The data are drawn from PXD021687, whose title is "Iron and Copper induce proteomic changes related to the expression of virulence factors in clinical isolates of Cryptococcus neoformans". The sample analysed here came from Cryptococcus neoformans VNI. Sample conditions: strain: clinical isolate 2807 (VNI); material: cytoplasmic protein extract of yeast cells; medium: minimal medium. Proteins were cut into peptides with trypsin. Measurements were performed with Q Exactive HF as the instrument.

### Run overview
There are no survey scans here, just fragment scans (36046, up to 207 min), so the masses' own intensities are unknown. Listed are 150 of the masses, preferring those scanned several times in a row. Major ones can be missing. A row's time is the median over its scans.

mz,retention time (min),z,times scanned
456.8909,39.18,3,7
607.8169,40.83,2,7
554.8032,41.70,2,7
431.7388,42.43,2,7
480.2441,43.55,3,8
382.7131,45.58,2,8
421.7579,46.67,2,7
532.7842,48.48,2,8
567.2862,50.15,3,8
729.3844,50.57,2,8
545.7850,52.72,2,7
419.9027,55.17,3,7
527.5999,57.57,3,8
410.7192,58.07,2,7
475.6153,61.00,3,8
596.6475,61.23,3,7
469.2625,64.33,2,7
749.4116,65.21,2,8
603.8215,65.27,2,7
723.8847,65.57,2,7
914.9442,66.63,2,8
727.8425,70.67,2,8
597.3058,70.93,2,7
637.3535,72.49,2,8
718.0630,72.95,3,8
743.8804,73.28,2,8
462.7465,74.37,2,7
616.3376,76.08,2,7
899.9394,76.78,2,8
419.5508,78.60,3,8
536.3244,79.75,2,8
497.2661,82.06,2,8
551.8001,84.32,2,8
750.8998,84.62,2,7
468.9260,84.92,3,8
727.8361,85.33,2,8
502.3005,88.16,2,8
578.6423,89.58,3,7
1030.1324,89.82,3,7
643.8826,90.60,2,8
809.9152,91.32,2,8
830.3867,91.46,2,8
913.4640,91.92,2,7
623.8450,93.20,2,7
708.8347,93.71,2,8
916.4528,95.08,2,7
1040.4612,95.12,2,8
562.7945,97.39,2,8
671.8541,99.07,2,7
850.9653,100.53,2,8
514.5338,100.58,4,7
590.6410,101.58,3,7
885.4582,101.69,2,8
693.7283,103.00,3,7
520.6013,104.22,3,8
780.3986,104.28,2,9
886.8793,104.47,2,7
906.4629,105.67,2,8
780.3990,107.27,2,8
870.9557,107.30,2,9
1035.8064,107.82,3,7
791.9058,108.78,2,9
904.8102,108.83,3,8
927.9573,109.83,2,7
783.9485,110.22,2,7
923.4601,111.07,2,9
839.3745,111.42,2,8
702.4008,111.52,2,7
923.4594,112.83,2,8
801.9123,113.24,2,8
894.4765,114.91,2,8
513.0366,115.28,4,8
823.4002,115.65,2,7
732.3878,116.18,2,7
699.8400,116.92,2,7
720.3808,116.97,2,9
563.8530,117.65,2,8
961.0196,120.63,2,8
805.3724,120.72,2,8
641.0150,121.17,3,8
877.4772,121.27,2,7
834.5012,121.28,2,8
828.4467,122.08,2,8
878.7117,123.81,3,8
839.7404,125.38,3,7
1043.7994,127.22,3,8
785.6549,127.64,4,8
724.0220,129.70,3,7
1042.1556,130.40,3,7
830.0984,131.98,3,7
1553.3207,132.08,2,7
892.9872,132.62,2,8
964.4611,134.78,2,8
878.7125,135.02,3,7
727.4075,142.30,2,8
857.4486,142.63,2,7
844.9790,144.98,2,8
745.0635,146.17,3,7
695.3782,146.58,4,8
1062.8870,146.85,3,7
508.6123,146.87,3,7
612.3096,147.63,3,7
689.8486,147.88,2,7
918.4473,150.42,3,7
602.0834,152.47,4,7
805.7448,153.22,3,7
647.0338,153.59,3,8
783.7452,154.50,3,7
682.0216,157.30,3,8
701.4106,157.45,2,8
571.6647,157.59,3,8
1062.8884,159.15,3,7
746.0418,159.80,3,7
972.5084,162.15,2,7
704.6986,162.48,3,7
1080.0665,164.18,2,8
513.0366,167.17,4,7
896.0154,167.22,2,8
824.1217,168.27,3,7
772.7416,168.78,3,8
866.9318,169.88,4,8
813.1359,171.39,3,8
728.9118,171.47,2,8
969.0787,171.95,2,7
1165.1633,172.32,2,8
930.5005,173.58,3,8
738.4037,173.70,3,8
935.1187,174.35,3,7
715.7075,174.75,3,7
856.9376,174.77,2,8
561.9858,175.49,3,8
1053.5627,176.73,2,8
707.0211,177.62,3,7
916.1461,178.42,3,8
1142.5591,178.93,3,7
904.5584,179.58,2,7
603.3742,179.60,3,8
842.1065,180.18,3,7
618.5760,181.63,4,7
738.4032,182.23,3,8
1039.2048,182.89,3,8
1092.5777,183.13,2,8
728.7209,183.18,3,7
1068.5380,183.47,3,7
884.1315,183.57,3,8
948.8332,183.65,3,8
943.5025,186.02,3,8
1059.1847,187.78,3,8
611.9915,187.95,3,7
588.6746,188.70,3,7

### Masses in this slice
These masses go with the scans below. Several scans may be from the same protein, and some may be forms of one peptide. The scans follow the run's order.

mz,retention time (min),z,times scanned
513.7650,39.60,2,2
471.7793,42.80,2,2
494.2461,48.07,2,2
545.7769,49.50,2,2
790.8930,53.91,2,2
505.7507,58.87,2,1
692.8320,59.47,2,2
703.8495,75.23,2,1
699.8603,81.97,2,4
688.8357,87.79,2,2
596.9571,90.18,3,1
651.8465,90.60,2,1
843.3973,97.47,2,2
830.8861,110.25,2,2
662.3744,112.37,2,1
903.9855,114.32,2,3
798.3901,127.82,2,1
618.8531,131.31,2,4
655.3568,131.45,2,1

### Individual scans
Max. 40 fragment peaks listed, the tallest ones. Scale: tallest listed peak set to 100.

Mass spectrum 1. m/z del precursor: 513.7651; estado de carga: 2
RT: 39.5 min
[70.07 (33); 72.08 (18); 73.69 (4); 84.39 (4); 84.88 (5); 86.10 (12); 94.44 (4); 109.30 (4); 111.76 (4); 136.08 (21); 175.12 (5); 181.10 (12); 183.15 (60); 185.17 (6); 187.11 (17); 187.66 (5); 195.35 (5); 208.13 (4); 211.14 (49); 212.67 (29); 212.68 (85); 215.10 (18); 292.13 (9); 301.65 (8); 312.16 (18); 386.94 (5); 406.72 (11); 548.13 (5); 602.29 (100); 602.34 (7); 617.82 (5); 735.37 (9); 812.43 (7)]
Assigned peaks:
- imm P, 70.07
- imm V, 72.08
- imm L/I, 86.10
- y1, 175.12
- internal PI-CO, 183.15
- a2, 187.11
- internal PI, 211.14
- b2, 215.10
- y5++, 301.65
- b3, 312.16
- y7++, 406.72
- y5, 602.29
- y7, 812.43
Putative IDs: {"VDPIPNTDR": "98%"}

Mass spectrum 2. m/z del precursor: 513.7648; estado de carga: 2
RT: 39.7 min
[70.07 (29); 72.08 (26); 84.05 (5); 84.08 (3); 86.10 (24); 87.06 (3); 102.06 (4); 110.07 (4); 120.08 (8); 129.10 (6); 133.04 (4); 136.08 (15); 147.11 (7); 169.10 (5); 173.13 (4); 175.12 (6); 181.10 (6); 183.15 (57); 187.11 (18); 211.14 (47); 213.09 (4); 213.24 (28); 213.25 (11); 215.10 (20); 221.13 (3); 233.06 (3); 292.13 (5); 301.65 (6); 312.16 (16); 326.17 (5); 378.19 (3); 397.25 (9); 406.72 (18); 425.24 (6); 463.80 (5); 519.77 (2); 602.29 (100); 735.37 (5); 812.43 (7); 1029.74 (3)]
Same precursor as scan 1 and at about the same time. Recurring here: scan 1's b2, b3, y1, y5, y5++, y7 and y7++.
Assigned peaks:
- imm P, 70.07
- imm V, 72.08
- imm L/I, 86.10
- imm N, 87.06
- y1, 175.12
- internal PI-CO, 183.15
- a2, 187.11
- internal PI, 211.14
- internal DP, 213.09
- b2, 215.10
- y5++, 301.65
- b3, 312.16
- internal DPI, 326.17
- a4, 397.25
- y7++, 406.72
- b4, 425.24
- y5, 602.29
- y7, 812.43
Putative IDs: {"VDPIPNTDR": "95%"}

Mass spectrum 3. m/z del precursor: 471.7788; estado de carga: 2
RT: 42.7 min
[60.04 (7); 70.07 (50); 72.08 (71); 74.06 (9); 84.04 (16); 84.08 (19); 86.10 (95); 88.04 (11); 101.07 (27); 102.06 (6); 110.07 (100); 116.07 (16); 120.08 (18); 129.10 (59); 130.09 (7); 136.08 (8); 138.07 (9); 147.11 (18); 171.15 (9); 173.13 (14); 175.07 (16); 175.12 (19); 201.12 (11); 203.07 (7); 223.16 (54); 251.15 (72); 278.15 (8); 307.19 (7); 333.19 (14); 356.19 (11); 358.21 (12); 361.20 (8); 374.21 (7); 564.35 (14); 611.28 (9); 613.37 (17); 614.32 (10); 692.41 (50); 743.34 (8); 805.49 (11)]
Assigned peaks:
- imm Q-NH3, 84.04
- imm L/I, 86.10
- imm Q, 101.07
- imm H, 110.07
- imm Y, 136.08
- y1, 175.12
- a2, 223.16
- b2, 251.15
- b3-H2O, 361.20
- y4, 564.35
- y5, 692.41
- y6, 805.49
Putative IDs: {"HLQIIYR": "99%"}

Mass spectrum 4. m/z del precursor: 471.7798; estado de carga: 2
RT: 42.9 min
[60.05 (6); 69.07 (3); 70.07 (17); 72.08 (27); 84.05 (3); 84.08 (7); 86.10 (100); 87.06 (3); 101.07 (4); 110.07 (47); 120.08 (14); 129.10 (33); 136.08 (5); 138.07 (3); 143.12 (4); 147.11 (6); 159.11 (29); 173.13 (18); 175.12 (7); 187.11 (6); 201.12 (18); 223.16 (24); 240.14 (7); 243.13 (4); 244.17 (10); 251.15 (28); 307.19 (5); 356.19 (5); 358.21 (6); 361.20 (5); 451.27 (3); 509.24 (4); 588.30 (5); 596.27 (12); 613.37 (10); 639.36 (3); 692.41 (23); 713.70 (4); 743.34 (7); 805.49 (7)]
Same precursor as scan 3 and at about the same time. Recurring here: that scan's b2, y1, y5 and y6.
Assigned peaks:
- imm Q-NH3, 84.05
- imm L/I, 86.10
- imm Q, 101.07
- imm H, 110.07
- imm Y, 136.08
- y1, 175.12
- a2, 223.16
- b2, 251.15
- b3-H2O, 361.20
- y3, 451.27
- y5, 692.41
- y6, 805.49
Putative IDs: {"HLQIIYR": "95%"}

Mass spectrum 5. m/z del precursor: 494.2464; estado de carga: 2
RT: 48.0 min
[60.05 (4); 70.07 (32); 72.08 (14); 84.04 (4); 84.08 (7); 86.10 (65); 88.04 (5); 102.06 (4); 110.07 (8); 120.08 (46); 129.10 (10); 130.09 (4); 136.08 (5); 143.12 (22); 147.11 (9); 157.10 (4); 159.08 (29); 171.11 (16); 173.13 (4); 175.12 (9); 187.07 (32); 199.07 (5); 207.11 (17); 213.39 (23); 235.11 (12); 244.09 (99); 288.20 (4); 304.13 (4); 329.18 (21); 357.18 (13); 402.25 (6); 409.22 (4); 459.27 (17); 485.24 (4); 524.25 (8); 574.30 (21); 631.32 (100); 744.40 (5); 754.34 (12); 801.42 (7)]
Assigned peaks:
- imm L/I, 86.10
- a1, 88.04
- internal GL-CO, 143.12
- a2, 159.08
- internal GL, 171.11
- y1, 175.12
- b2, 187.07
- b3, 244.09
- a4, 329.18
- b4, 357.18
- y4, 402.25
- y5, 459.27
- precursor-H2O++, 485.24
- y6, 574.30
- y7, 631.32
- y8, 744.40
- y9, 801.42
Putative IDs: {"DAGLGN(+0.98)GGLGR": "99%"}

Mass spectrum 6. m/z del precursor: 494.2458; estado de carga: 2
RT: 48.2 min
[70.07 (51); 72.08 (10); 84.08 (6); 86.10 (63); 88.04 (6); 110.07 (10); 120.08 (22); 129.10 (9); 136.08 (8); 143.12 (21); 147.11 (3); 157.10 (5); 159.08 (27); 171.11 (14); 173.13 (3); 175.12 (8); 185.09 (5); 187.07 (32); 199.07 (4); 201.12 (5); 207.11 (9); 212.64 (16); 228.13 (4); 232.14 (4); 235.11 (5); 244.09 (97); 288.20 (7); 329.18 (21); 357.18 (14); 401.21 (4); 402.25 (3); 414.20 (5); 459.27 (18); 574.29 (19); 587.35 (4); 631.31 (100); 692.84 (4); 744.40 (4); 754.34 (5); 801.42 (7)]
The same precursor as scan 5 and at about the same time. Recurring here: scan 5's b4, y1, y4, y5, y6, y7, y8 and y9.
Assigned peaks:
- imm L/I, 86.10
- a1, 88.04
- internal GL-CO, 143.12
- a2, 159.08
- internal GL, 171.11
- y1, 175.12
- b2, 187.07
- internal GLG, 228.13
- y2, 232.14
- b3, 244.09
- a4, 329.18
- b4, 357.18
- y9++, 401.21
- y4, 402.25
- b5, 414.20
- y5, 459.27
- y6, 574.29
- y7, 631.31
- y8, 744.40
- y9, 801.42
Putative IDs: {"DAGLGN(+0.98)GGLGR": "99%"}

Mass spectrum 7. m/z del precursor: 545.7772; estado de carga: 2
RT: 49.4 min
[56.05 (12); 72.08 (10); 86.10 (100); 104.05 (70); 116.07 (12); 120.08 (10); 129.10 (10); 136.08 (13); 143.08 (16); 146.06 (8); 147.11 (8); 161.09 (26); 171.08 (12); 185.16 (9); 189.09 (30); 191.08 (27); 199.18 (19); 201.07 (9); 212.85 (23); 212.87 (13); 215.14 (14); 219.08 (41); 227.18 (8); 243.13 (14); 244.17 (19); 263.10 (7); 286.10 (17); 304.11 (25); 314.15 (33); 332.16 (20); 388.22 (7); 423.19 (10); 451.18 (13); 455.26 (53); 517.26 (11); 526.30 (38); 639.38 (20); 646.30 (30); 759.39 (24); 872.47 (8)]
Assigned peaks:
- imm L/I, 86.10
- imm M, 104.05
- y1-H2O, 129.10
- y1, 147.11
- a2, 191.08
- internal II-CO, 199.18
- b2-H2O, 201.07
- internal IE-CO, 215.14
- b2, 219.08
- internal II, 227.18
- internal IE, 243.13
- y2, 244.17
- b3-H2O, 314.15
- b3, 332.16
- y4, 388.22
- y5, 517.26
- y6, 646.30
- y7, 759.39
- y8, 872.47
Putative IDs: {"MSIIEEGSPK": "99%"}
Likely interfering peptide: STDFIAPGPGK, charge 2, m/z 545.28; its peaks: b2 189.09, b3 304.11, b4 451.18, y5 455.26, y6 526.30, y7 639.38

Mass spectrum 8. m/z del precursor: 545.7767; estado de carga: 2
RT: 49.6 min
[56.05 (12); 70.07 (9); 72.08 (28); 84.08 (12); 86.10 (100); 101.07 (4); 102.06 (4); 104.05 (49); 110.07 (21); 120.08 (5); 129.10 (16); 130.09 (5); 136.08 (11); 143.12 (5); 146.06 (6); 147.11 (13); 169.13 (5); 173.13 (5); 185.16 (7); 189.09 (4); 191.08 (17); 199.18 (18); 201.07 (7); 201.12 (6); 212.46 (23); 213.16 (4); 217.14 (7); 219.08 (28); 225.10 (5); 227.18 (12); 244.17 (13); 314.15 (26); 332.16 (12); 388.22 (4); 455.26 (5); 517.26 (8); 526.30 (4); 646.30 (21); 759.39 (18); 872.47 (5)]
Same precursor as scan 7 and at about the same time. The peaks in common include scan 7's b3, y1, y2, y4, y5, y6, y7 and y8.
Assigned peaks:
- imm P, 70.07
- imm K-NH3, 84.08
- imm L/I, 86.10
- imm E, 102.06
- imm M, 104.05
- y1-H2O, 129.10
- y1-NH3, 130.09
- y1, 147.11
- internal SI-CO, 173.13
- a2, 191.08
- internal II-CO, 199.18
- b2-H2O, 201.07
- internal SI, 201.12
- b2, 219.08
- internal II, 227.18
- y2, 244.17
- b3-H2O, 314.15
- b3, 332.16
- y4, 388.22
- y5, 517.26
- y6, 646.30
- y7, 759.39
- y8, 872.47
Putative IDs: {"MSIIEEGSPK": "99%"}

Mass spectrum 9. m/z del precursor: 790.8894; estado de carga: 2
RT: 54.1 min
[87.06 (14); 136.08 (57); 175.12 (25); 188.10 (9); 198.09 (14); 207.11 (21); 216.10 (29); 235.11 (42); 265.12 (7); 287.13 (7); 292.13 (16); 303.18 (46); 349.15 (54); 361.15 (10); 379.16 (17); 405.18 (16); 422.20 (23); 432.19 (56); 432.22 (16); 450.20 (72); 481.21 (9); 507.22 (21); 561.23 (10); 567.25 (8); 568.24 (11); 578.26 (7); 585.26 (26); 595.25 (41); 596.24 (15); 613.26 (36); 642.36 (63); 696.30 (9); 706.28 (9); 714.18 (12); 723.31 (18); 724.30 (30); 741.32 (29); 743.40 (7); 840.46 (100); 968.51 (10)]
Assigned peaks:
- imm N, 87.06
- imm Y, 136.08
- y1, 175.12
- internal NT-CO, 188.10
- internal NT-H2O, 198.09
- a2, 207.11
- internal NT, 216.10
- b2, 235.11
- internal TY, 265.12
- internal ANT, 287.13
- internal YQ, 292.13
- y2, 303.18
- b3, 349.15
- internal NTY-H2O, 361.15
- internal NTY, 379.16
- a4, 422.20
- b4-H2O, 432.19
- y3, 432.22
- b4, 450.20
- internal NTYQ, 507.22
- a5, 585.26
- b5-H2O, 595.25
- b5, 613.26
- y5, 642.36
- b6-H2O, 723.31
- b6-NH3, 724.30
- b6, 741.32
- y6, 743.40
- y7, 840.46
- y8, 968.51
Putative IDs: {"YANTYQPTPLEQR": "99%"}

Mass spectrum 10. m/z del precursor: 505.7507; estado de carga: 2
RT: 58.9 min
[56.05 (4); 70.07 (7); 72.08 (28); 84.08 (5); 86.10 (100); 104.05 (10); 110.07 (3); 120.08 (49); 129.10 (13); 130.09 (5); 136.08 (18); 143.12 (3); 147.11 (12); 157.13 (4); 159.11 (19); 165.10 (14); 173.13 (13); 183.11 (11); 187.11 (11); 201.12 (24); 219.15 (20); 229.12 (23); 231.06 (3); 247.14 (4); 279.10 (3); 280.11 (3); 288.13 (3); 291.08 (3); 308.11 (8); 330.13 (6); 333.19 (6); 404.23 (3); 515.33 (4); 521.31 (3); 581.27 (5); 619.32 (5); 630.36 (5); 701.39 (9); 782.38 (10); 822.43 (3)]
Assigned peaks:
- imm K-NH3, 84.08
- imm L/I, 86.10
- y1-H2O, 129.10
- y1-NH3, 130.09
- imm Y, 136.08
- y1, 147.11
- a2, 201.12
- b2, 229.12
- internal DY, 279.10
- y2, 333.19
- y3, 404.23
- y5, 619.32
- y6, 782.38
Putative IDs: {"LDYNTAWK": "99%"}

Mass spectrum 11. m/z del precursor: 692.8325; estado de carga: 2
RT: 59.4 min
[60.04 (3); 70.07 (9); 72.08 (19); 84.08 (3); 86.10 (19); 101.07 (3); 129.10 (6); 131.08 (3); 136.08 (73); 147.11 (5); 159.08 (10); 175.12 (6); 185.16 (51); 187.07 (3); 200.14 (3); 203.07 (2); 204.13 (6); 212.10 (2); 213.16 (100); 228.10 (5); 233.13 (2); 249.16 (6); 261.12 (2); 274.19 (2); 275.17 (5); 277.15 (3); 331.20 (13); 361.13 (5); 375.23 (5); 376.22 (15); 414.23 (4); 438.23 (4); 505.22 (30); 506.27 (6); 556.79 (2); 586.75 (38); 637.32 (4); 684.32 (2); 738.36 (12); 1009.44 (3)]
Assigned peaks:
- imm P, 70.07
- imm V, 72.08
- imm K-NH3, 84.08
- imm L/I, 86.10
- y1-H2O, 129.10
- imm Y, 136.08
- y1, 147.11
- a2, 185.16
- y2, 204.13
- internal PN, 212.10
- b2, 213.16
- internal YP-CO, 233.13
- internal LY-CO, 249.16
- internal YP, 261.12
- y3, 275.17
- internal LY, 277.15
- b3, 376.22
- y4, 438.23
- y9++, 505.22
- y10++, 586.75
- precursor-NH3++, 684.32
- y9, 1009.44
Putative IDs: {"VLYPNDNMYAGK": "99%"}

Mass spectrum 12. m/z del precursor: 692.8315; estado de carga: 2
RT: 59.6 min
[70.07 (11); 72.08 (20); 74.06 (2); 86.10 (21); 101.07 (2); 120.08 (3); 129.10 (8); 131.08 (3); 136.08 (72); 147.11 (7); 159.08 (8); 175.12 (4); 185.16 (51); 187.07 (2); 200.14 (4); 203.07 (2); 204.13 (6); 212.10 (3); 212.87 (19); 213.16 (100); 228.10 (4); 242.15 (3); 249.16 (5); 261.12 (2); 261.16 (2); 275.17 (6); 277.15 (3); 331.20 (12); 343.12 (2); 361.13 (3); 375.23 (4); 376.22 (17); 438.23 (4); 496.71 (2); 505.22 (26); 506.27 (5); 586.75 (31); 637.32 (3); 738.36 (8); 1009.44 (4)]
The same precursor as scan 11 and at about the same time. Recurring here: scan 11's b3, y1, y2, y3, y4, y9, y9++ and y10++.
Assigned peaks:
- imm P, 70.07
- imm V, 72.08
- imm L/I, 86.10
- y1-H2O, 129.10
- imm Y, 136.08
- y1, 147.11
- a2, 185.16
- y2, 204.13
- internal PN, 212.10
- b2, 213.16
- internal LY-CO, 249.16
- internal YP, 261.12
- y3, 275.17
- internal LY, 277.15
- b3, 376.22
- y4, 438.23
- y9-NH3++, 496.71
- y9++, 505.22
- y10++, 586.75
- y9, 1009.44
Putative IDs: {"VLYPNDNMYAGK": "99%"}

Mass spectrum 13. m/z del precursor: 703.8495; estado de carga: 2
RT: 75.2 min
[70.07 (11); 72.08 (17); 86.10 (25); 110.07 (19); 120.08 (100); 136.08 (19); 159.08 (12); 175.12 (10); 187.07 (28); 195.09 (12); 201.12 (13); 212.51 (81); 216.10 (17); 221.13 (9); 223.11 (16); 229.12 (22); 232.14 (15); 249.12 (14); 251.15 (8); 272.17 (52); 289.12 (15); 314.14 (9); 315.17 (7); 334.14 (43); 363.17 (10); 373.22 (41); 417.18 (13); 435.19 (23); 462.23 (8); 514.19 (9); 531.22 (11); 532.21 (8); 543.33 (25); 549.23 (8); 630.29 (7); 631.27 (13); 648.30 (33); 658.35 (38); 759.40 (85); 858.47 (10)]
Assigned peaks:
- imm P, 70.07
- imm V, 72.08
- imm L/I, 86.10
- imm F, 120.08
- a2, 159.08
- y1, 175.12
- b2, 187.07
- internal VT, 201.12
- internal TN, 216.10
- internal FT-CO, 221.13
- internal FT, 249.12
- y2, 272.17
- internal TNV, 315.17
- b3, 334.14
- internal FTN, 363.17
- y3, 373.22
- b4-H2O, 417.18
- b4, 435.19
- internal FTNV, 462.23
- b5-H2O, 531.22
- b5-NH3, 532.21
- y5, 543.33
- b5, 549.23
- b6-H2O, 630.29
- b6-NH3, 631.27
- b6, 648.30
- y6, 658.35
- y7, 759.40
- y8, 858.47
Putative IDs: {"DAFTNVTN(+0.98)GITPR": "99%"}

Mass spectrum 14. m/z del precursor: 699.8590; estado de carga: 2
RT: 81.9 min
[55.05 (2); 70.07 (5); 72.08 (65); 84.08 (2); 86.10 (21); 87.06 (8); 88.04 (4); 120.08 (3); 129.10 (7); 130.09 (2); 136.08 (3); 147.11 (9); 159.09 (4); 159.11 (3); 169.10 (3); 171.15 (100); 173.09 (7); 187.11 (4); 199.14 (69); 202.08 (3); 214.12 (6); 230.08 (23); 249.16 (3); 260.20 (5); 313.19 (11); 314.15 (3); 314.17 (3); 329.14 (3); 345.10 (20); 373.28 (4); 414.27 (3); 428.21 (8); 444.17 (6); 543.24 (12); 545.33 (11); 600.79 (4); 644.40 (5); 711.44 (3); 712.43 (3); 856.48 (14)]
Assigned peaks:
- imm P, 70.07
- imm V, 72.08
- imm K-NH3, 84.08
- imm L/I, 86.10
- imm N, 87.06
- imm D, 88.04
- y1-H2O, 129.10
- y1-NH3, 130.09
- y1, 147.11
- a2, 171.15
- b2, 199.14
- internal ND-CO, 202.08
- internal VN, 214.12
- internal ND, 230.08
- y2, 260.20
- b3, 313.19
- internal VND, 329.14
- internal NDD, 345.10
- y3, 373.28
- b4, 428.21
- internal VNDD, 444.17
- b5, 543.24
- y5, 545.33
- y11++, 600.79
- y6, 644.40
- y8, 856.48
Putative IDs: {"VVNDDPDVGDLLK": "99%"}

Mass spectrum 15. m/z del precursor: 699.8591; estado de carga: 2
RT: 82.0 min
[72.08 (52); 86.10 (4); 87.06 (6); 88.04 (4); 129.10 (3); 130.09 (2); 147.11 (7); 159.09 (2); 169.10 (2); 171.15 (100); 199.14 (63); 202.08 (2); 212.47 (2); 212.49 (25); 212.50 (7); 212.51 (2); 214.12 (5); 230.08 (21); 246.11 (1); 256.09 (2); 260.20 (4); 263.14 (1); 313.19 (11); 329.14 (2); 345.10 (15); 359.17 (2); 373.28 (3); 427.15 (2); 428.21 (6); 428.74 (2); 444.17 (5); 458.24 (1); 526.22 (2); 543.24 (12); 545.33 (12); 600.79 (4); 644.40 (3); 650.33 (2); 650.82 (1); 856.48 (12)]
The same precursor as scan 14 and at about the same time. Shared peaks include scan 14's b5, y1, y2, y3, y5, y6, y8 and y11++.
Assigned peaks:
- imm V, 72.08
- imm L/I, 86.10
- imm N, 87.06
- imm D, 88.04
- y1-H2O, 129.10
- y1-NH3, 130.09
- y1, 147.11
- a2, 171.15
- b2, 199.14
- internal ND-CO, 202.08
- internal VN, 214.12
- internal ND, 230.08
- y2, 260.20
- b3, 313.19
- internal VND, 329.14
- internal NDD, 345.10
- y3, 373.28
- b4, 428.21
- y8++, 428.74
- internal VNDD, 444.17
- b5-NH3, 526.22
- b5, 543.24
- y5, 545.33
- y11++, 600.79
- y6, 644.40
- y12++, 650.33
- y8, 856.48
Putative IDs: {"VVNDDPDVGDLLK": "99%"}

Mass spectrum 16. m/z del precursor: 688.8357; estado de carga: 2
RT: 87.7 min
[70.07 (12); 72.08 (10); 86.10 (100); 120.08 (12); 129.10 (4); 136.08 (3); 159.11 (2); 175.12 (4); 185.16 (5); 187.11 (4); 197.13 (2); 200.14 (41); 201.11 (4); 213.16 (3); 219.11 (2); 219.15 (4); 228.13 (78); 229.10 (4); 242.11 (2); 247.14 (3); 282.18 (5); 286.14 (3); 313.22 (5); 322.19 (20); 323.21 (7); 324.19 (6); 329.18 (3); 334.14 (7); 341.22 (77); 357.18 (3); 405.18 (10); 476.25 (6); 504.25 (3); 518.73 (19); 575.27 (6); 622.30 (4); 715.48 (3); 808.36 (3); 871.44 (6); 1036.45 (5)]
Assigned peaks:
- imm P, 70.07
- imm L/I, 86.10
- imm F, 120.08
- y1, 175.12
- a2, 200.14
- internal PM-CO, 201.11
- b2, 228.13
- internal PM, 229.10
- a3, 313.22
- y2, 322.19
- b3-H2O, 323.21
- b3-NH3, 324.19
- internal ADF, 334.14
- b3, 341.22
- y9++, 518.73
- y10++, 575.27
- y5, 622.30
- y7, 808.36
- y9, 1036.45
Putative IDs: {"NLLPMADNADFR": "99%"}

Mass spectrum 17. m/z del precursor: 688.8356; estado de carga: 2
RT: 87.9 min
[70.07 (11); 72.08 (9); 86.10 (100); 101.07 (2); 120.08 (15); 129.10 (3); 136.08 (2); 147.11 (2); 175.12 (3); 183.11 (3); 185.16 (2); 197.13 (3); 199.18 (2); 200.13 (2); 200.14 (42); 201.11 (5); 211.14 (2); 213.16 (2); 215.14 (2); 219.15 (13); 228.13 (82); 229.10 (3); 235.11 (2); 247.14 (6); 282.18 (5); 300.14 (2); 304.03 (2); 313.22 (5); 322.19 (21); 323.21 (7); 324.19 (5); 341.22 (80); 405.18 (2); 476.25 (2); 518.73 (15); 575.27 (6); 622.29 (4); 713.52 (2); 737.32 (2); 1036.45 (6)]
Same precursor as scan 16 and at about the same time. Recurring here: that scan's b2, b3, y1, y2, y5, y9, y9++ and y10++.
Assigned peaks:
- imm P, 70.07
- imm L/I, 86.10
- imm F, 120.08
- y1, 175.12
- a2, 200.14
- internal PM-CO, 201.11
- internal LP, 211.14
- b2, 228.13
- internal PM, 229.10
- internal PMA, 300.14
- a3, 313.22
- y2, 322.19
- b3-H2O, 323.21
- b3-NH3, 324.19
- b3, 341.22
- y9++, 518.73
- y10++, 575.27
- y5, 622.29
- y6, 737.32
- y9, 1036.45
Putative IDs: {"NLLPMADNADFR": "99%"}

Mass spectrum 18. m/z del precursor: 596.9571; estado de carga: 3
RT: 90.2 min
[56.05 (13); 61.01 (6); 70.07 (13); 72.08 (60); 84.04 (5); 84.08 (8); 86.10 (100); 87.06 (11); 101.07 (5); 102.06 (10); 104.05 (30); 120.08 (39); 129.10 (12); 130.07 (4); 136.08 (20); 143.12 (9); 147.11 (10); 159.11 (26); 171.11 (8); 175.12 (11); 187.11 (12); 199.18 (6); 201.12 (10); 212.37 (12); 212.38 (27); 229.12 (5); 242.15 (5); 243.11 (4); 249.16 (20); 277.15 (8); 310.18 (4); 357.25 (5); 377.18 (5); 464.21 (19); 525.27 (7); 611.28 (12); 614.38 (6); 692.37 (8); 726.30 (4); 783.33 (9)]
Assigned peaks:
- imm K-NH3, 84.08
- imm L/I, 86.10
- imm N, 87.06
- imm M, 104.05
- imm F, 120.08
- y1, 175.12
- internal SI, 201.12
- y3, 377.18
- y4, 464.21
- y5, 611.28
- b6, 614.38
- y6, 726.30
- y7, 783.33
Putative IDs: {"KSIITAFNMGDFSSDR": "90%"}

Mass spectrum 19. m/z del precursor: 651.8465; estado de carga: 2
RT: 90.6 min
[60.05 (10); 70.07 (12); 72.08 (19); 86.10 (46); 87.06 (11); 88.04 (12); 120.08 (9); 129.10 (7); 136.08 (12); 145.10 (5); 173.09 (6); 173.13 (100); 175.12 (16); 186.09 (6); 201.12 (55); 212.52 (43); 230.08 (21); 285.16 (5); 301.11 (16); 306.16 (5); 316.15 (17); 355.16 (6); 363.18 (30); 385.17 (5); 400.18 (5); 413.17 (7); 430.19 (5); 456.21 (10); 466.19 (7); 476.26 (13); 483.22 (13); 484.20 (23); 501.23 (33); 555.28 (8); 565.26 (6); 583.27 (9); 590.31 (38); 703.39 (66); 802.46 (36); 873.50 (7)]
Assigned peaks:
- a1, 60.05
- imm V, 72.08
- imm L/I, 86.10
- imm N, 87.06
- imm D, 88.04
- a2, 173.13
- y1, 175.12
- internal NA, 186.09
- b2, 201.12
- internal DN, 230.08
- internal NAV, 285.16
- internal DNA, 301.11
- y2, 306.16
- b3, 316.15
- y3, 363.18
- internal DNAV, 400.18
- b4-NH3, 413.17
- b4, 430.19
- y4, 476.26
- b5-H2O, 483.22
- b5-NH3, 484.20
- b5, 501.23
- b6-NH3, 583.27
- y5, 590.31
- y6, 703.39
- y7, 802.46
- y8, 873.50
Putative IDs: {"SLDNAVLNLGMR": "99%"}

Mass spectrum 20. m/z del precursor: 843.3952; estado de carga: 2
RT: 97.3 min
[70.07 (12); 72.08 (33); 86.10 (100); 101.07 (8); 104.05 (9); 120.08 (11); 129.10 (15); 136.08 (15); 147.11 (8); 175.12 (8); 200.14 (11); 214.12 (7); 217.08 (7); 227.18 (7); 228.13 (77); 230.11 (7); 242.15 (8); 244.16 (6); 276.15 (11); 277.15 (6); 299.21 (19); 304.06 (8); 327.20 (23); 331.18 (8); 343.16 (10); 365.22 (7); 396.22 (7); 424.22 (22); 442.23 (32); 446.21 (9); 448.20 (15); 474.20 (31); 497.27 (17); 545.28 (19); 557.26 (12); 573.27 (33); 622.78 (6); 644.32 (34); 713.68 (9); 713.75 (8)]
Assigned peaks:
- imm P, 70.07
- imm V, 72.08
- imm L/I, 86.10
- imm M, 104.05
- y1-H2O, 129.10
- y1, 147.11
- a3, 200.14
- b3, 228.13
- y2, 276.15
- a4, 299.21
- b4, 327.20
- b5-H2O, 424.22
- b5, 442.23
- y4, 448.20
- a6, 545.28
- y10++, 557.26
- b6, 573.27
- y11++, 622.78
- y6, 644.32
Putative IDs: {"GGIVDMPGEWPVGDEK": "99%"}

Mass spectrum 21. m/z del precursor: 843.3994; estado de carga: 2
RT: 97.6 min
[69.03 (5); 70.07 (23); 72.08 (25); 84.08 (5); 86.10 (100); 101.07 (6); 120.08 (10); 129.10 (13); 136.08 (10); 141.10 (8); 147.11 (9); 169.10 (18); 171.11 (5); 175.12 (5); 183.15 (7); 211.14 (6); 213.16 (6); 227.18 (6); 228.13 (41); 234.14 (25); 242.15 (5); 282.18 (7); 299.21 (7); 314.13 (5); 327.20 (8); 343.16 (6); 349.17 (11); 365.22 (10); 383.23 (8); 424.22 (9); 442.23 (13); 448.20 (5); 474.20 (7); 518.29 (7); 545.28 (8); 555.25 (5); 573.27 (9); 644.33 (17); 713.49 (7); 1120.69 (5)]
Same precursor as scan 20 and at about the same time. The peaks in common include that scan's b3, b4, b5, b6, y1, y4 and y6.
Assigned peaks:
- imm P, 70.07
- imm V, 72.08
- imm K-NH3, 84.08
- imm L/I, 86.10
- y1-H2O, 129.10
- y1, 147.11
- internal GI, 171.11
- internal IV, 213.16
- b3, 228.13
- a4, 299.21
- b4, 327.20
- b5-H2O, 424.22
- b5, 442.23
- y4, 448.20
- a6, 545.28
- b6-H2O, 555.25
- b6, 573.27
- y6, 644.33
Putative IDs: {"GGIVDMPGEWPVGDEK": "90%"}

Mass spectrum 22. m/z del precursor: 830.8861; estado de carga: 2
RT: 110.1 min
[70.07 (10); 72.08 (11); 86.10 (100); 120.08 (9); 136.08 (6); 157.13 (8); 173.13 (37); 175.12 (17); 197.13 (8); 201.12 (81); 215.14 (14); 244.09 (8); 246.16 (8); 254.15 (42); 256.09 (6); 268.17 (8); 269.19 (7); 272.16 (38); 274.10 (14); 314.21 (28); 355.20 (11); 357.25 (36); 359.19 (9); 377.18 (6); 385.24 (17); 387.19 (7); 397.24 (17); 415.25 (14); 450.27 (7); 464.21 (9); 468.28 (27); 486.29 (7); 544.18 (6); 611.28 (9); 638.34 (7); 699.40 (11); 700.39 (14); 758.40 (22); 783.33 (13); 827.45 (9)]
Relative to scan 18, the neutral mass is about 128.09 Da lighter. The peaks in common include that scan's y1, y3, y4, y5 and y7. Shifted by that mass: scan 18's b6 to 486.29 (b5 here).
Assigned peaks:
- imm L/I, 86.10
- imm F, 120.08
- a2, 173.13
- y1, 175.12
- internal IT-H2O, 197.13
- b2, 201.12
- internal IT, 215.14
- b3, 314.21
- y3, 377.18
- b4-H2O, 397.24
- b4, 415.25
- y4, 464.21
- b5-H2O, 468.28
- b5, 486.29
- y5, 611.28
- y7, 783.33
Putative IDs: {"SIITAFNMGDFSSDR": "99%"}

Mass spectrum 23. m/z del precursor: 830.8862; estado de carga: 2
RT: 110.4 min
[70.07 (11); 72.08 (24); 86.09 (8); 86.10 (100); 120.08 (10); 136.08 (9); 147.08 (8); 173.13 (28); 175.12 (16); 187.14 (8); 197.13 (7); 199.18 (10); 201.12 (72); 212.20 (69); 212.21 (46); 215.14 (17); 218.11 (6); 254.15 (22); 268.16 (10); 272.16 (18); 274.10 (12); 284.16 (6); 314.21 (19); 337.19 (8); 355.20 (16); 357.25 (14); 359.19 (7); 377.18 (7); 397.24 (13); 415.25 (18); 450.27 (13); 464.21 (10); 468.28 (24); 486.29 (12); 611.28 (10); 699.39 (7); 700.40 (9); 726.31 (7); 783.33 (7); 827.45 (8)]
The same precursor as scan 22 and at about the same time. The peaks in common include scan 22's b3, b4, b5, y1, y3, y4, y5 and y7.
Assigned peaks:
- imm L/I, 86.10
- imm F, 120.08
- a2, 173.13
- y1, 175.12
- internal IT-CO, 187.14
- internal IT-H2O, 197.13
- b2, 201.12
- internal IT, 215.14
- b3, 314.21
- y3, 377.18
- b4-H2O, 397.24
- b4, 415.25
- y4, 464.21
- b5-H2O, 468.28
- b5, 486.29
- y5, 611.28
- y6, 726.31
- y7, 783.33
Putative IDs: {"SIITAFNMGDFSSDR": "99%"}

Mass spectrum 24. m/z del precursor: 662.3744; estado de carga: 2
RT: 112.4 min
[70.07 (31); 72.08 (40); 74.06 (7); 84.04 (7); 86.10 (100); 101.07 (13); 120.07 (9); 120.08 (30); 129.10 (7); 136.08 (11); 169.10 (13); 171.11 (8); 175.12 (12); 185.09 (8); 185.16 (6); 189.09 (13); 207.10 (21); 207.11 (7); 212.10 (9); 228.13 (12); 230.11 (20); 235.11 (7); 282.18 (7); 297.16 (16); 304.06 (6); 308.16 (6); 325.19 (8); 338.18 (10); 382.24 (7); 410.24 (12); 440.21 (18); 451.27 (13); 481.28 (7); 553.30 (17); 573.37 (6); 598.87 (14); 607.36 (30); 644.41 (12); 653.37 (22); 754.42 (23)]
Assigned peaks:
- imm V, 72.08
- imm T, 74.06
- imm Q-NH3, 84.04
- imm L/I, 86.10
- a1, 101.07
- imm F, 120.08
- imm Y, 136.08
- y1, 175.12
- b2-H2O, 212.10
- internal LN, 228.13
- b2, 230.11
- b3-H2O, 325.19
- y2, 338.18
- b4-NH3, 440.21
- y3, 451.27
- b5-NH3, 553.30
- y5, 607.36
- precursor-H2O++, 653.37
- y6, 754.42
Putative IDs: {"QTLNLFGVIYR": "99%"}
Likely interfering peptide: GAPAIASLAALTLR, charge 2, m/z 662.90; its peaks: b4 297.16, b5 410.24, b6 481.28, y5 573.37, y6 644.41

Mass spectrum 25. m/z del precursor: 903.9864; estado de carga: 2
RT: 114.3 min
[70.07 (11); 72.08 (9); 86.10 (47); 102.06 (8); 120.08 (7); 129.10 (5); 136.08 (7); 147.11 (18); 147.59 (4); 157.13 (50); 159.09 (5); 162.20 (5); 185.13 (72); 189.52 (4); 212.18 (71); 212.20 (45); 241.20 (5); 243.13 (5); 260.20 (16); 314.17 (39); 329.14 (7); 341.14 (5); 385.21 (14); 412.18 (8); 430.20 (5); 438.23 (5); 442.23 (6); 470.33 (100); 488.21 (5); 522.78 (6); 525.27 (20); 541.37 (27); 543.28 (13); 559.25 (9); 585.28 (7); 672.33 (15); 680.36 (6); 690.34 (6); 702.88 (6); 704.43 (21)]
Assigned peaks:
- imm P, 70.07
- imm L/I, 86.10
- imm E, 102.06
- imm F, 120.08
- y1-H2O, 129.10
- imm Y, 136.08
- y1, 147.11
- a2, 157.13
- b2, 185.13
- internal IE, 243.13
- y2, 260.20
- b3, 314.17
- b4, 385.21
- b5, 442.23
- y4, 470.33
- b6-H2O, 525.27
- y5, 541.37
- b6, 543.28
- b7-H2O, 672.33
- y14-H2O++, 702.88
- y6, 704.43
Putative IDs: {"AIEAGTFGDGAIYAPLLK": "99%"}

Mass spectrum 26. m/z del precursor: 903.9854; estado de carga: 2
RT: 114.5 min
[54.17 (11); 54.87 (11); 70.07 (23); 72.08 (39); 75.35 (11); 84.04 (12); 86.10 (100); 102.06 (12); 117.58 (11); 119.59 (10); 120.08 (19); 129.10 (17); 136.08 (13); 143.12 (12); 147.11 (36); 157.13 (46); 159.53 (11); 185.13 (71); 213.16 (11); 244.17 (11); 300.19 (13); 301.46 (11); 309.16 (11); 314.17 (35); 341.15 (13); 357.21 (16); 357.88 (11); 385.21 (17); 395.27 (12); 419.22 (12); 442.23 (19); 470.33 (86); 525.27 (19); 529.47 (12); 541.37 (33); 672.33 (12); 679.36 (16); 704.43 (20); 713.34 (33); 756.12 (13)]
The same precursor as scan 25 and at about the same time. The peaks in common include that scan's b2, b3, b4, b5, y1, y4, y5 and y6.
Assigned peaks:
- imm P, 70.07
- imm E-H2O, 84.04
- imm L/I, 86.10
- imm E, 102.06
- imm F, 120.08
- y1-H2O, 129.10
- imm Y, 136.08
- y1, 147.11
- a2, 157.13
- b2, 185.13
- b3, 314.17
- a4, 357.21
- b4, 385.21
- internal APLL, 395.27
- b5, 442.23
- y4, 470.33
- b6-H2O, 525.27
- y5, 541.37
- b7-H2O, 672.33
- y6, 704.43
Putative IDs: {"AIEAGTFGDGAIYAPLLK": "90%"}

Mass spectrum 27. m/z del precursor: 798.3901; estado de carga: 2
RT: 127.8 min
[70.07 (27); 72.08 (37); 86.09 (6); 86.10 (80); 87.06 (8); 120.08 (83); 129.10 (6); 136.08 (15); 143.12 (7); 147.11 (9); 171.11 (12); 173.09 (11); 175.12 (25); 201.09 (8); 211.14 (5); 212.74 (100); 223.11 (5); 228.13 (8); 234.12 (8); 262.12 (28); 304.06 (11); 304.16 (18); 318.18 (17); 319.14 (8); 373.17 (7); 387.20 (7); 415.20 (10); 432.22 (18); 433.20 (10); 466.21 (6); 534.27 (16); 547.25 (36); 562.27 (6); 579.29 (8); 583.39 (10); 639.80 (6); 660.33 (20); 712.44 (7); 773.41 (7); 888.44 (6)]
Assigned peaks:
- imm L/I, 86.10
- imm N, 87.06
- imm F, 120.08
- a2, 143.12
- b2, 171.11
- y1, 175.12
- internal LN, 228.13
- internal FN-CO, 234.12
- internal FN, 262.12
- y2, 304.16
- b3, 318.18
- internal GFN, 319.14
- b4-NH3, 415.20
- b4, 432.22
- y3, 433.20
- internal GFNF, 466.21
- y4, 547.25
- b5-NH3, 562.27
- b5, 579.29
- y10++, 639.80
- y5, 660.33
- y6, 773.41
- y7, 888.44
Putative IDs: {"LGFNFEDLLNEER": "99%"}

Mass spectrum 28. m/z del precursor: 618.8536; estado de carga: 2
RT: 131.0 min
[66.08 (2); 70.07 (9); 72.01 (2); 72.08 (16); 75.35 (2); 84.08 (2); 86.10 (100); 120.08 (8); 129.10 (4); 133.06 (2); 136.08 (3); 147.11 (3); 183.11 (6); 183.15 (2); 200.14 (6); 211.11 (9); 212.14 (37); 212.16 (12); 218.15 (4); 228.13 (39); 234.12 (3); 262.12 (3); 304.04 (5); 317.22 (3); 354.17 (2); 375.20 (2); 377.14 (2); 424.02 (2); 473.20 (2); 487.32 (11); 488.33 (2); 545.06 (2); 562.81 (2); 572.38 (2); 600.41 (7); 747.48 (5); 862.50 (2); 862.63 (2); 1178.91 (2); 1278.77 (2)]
Assigned peaks:
- imm V, 72.08
- imm K-NH3, 84.08
- imm L/I, 86.10
- imm F, 120.08
- y1-H2O, 129.10
- y1, 147.11
- a2, 200.14
- b2-NH3, 211.11
- y2, 218.15
- b2, 228.13
- internal NF-CO, 234.12
- internal NF, 262.12
- y3, 317.22
- b3, 375.20
- internal NFD, 377.14
- b4-NH3, 473.20
- y5, 487.32
- y6, 600.41
- y7, 747.48
- y8, 862.50
Putative IDs: {"INFDFLGLVAK": "99%"}

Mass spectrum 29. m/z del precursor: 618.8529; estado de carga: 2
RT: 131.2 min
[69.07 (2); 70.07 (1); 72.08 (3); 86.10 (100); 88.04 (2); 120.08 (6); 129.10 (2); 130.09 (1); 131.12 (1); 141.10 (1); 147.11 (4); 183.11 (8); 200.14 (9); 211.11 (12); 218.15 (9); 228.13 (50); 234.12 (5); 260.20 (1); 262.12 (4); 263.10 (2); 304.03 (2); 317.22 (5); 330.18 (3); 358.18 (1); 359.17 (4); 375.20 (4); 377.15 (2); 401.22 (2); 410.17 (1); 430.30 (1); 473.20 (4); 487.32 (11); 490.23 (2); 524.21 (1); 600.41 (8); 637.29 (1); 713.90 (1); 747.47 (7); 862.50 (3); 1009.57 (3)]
Same precursor as scan 28 and at about the same time. The peaks in common include scan 28's b3, y1, y2, y3, y5, y6, y7 and y8.
Assigned peaks:
- imm V, 72.08
- imm L/I, 86.10
- imm D, 88.04
- imm F, 120.08
- y1-H2O, 129.10
- y1-NH3, 130.09
- y1, 147.11
- a2, 200.14
- b2-NH3, 211.11
- y2, 218.15
- b2, 228.13
- internal NF-CO, 234.12
- internal NF, 262.12
- internal FD, 263.10
- y3, 317.22
- b3-NH3, 358.18
- b3, 375.20
- internal NFD, 377.15
- internal FDF, 410.17
- y4, 430.30
- b4-NH3, 473.20
- y5, 487.32
- b4, 490.23
- internal NFDF, 524.21
- y6, 600.41
- b5, 637.29
- y7, 747.47
- y8, 862.50
- y9, 1009.57
Putative IDs: {"INFDFLGLVAK": "99%"}

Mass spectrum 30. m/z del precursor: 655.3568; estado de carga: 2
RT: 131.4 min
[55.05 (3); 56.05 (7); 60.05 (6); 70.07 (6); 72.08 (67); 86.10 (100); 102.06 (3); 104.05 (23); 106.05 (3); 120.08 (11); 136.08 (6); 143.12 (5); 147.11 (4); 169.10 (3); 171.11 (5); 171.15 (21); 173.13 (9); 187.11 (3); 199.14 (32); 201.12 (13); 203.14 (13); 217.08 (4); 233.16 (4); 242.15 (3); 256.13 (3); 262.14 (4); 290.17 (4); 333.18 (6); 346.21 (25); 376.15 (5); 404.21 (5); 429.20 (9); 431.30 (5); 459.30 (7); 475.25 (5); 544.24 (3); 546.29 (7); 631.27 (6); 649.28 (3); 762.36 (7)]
Assigned peaks:
- imm S, 60.05
- imm P, 70.07
- imm V, 72.08
- imm L/I, 86.10
- imm F, 120.08
- imm Y, 136.08
- internal SV-H2O, 169.10
- a2, 171.15
- internal SI-CO, 173.13
- internal SV, 187.11
- b2, 199.14
- internal SI, 201.12
- y2, 203.14
- y3, 290.17
- b3, 346.21
- internal PDY, 376.15
- a4, 431.30
- b4, 459.30
- internal PDYSVS, 649.28
Putative IDs: {"VVFIPDYSVSIA": "55%"}

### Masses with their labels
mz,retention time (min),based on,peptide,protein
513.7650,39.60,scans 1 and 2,VDPIPNTDR,"Alpha-1,4 glucan phosphorylase (J9VRE2)"
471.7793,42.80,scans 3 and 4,HLQIIYR,"Alpha-1,4 glucan phosphorylase (J9VRE2)"
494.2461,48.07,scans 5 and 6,DAGLGN(+0.98)GGLGR,"Alpha-1,4 glucan phosphorylase (J9VRE2)"
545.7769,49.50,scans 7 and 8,MSIIEEGSPK,"Alpha-1,4 glucan phosphorylase (J9VRE2)"
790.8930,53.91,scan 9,YANTYQPTPLEQR,"Alpha-1,4 glucan phosphorylase (J9VRE2)"
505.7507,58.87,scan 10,LDYNTAWK,"Alpha-1,4 glucan phosphorylase (J9VRE2)"
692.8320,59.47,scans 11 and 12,VLYPNDNMYAGK,"Alpha-1,4 glucan phosphorylase (J9VRE2)"
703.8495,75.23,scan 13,DAFTNVTN(+0.98)GITPR,"Alpha-1,4 glucan phosphorylase (J9VRE2)"
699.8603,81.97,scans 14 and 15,VVNDDPDVGDLLK,"Alpha-1,4 glucan phosphorylase (J9VRE2)"
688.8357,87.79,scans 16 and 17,NLLPMADNADFR,"Alpha-1,4 glucan phosphorylase (J9VRE2)"
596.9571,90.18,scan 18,KSIITAFNMGDFSSDR,"Alpha-1,4 glucan phosphorylase (J9VRE2)"
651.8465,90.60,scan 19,SLDNAVLNLGMR,"Alpha-1,4 glucan phosphorylase (J9VRE2)"
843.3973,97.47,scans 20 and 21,GGIVDMPGEWPVGDEK,"Alpha-1,4 glucan phosphorylase (J9VRE2)"
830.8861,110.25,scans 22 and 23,SIITAFNMGDFSSDR,"Alpha-1,4 glucan phosphorylase (J9VRE2)"
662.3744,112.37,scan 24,QTLNLFGVIYR,"Alpha-1,4 glucan phosphorylase (J9VRE2)"
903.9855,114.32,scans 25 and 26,AIEAGTFGDGAIYAPLLK,"Alpha-1,4 glucan phosphorylase (J9VRE2)"
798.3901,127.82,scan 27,LGFNFEDLLNEER,"Alpha-1,4 glucan phosphorylase (J9VRE2)"
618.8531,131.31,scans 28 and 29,INFDFLGLVAK,"Alpha-1,4 glucan phosphorylase (J9VRE2)"
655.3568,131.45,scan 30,VVFIPDYSVSIA (uncertain),"Alpha-1,4 glucan phosphorylase (J9VRE2), if the peptide is right"

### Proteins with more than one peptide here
- Scans 1, 2, 3, 4, 5, 6, 7, 8, 9, 10, 11, 12, 13, 14, 15, 16, 17, 18, 19, 20, 21, 22, 23, 24, 25, 26, 27, 28 and 29: 18 peptides of Alpha-1,4 glucan phosphorylase (CNAG_06666, J9VRE2). These scans cover residues 82-97, 183-194, 204-227, 296-304, 370-381, 443-450, 483-500, 512-521, 562-574, 606-617, 662-672, 718-730, 812-824, 834-851 and 889-904 of its 927 residues. Scan 30 may belong here too.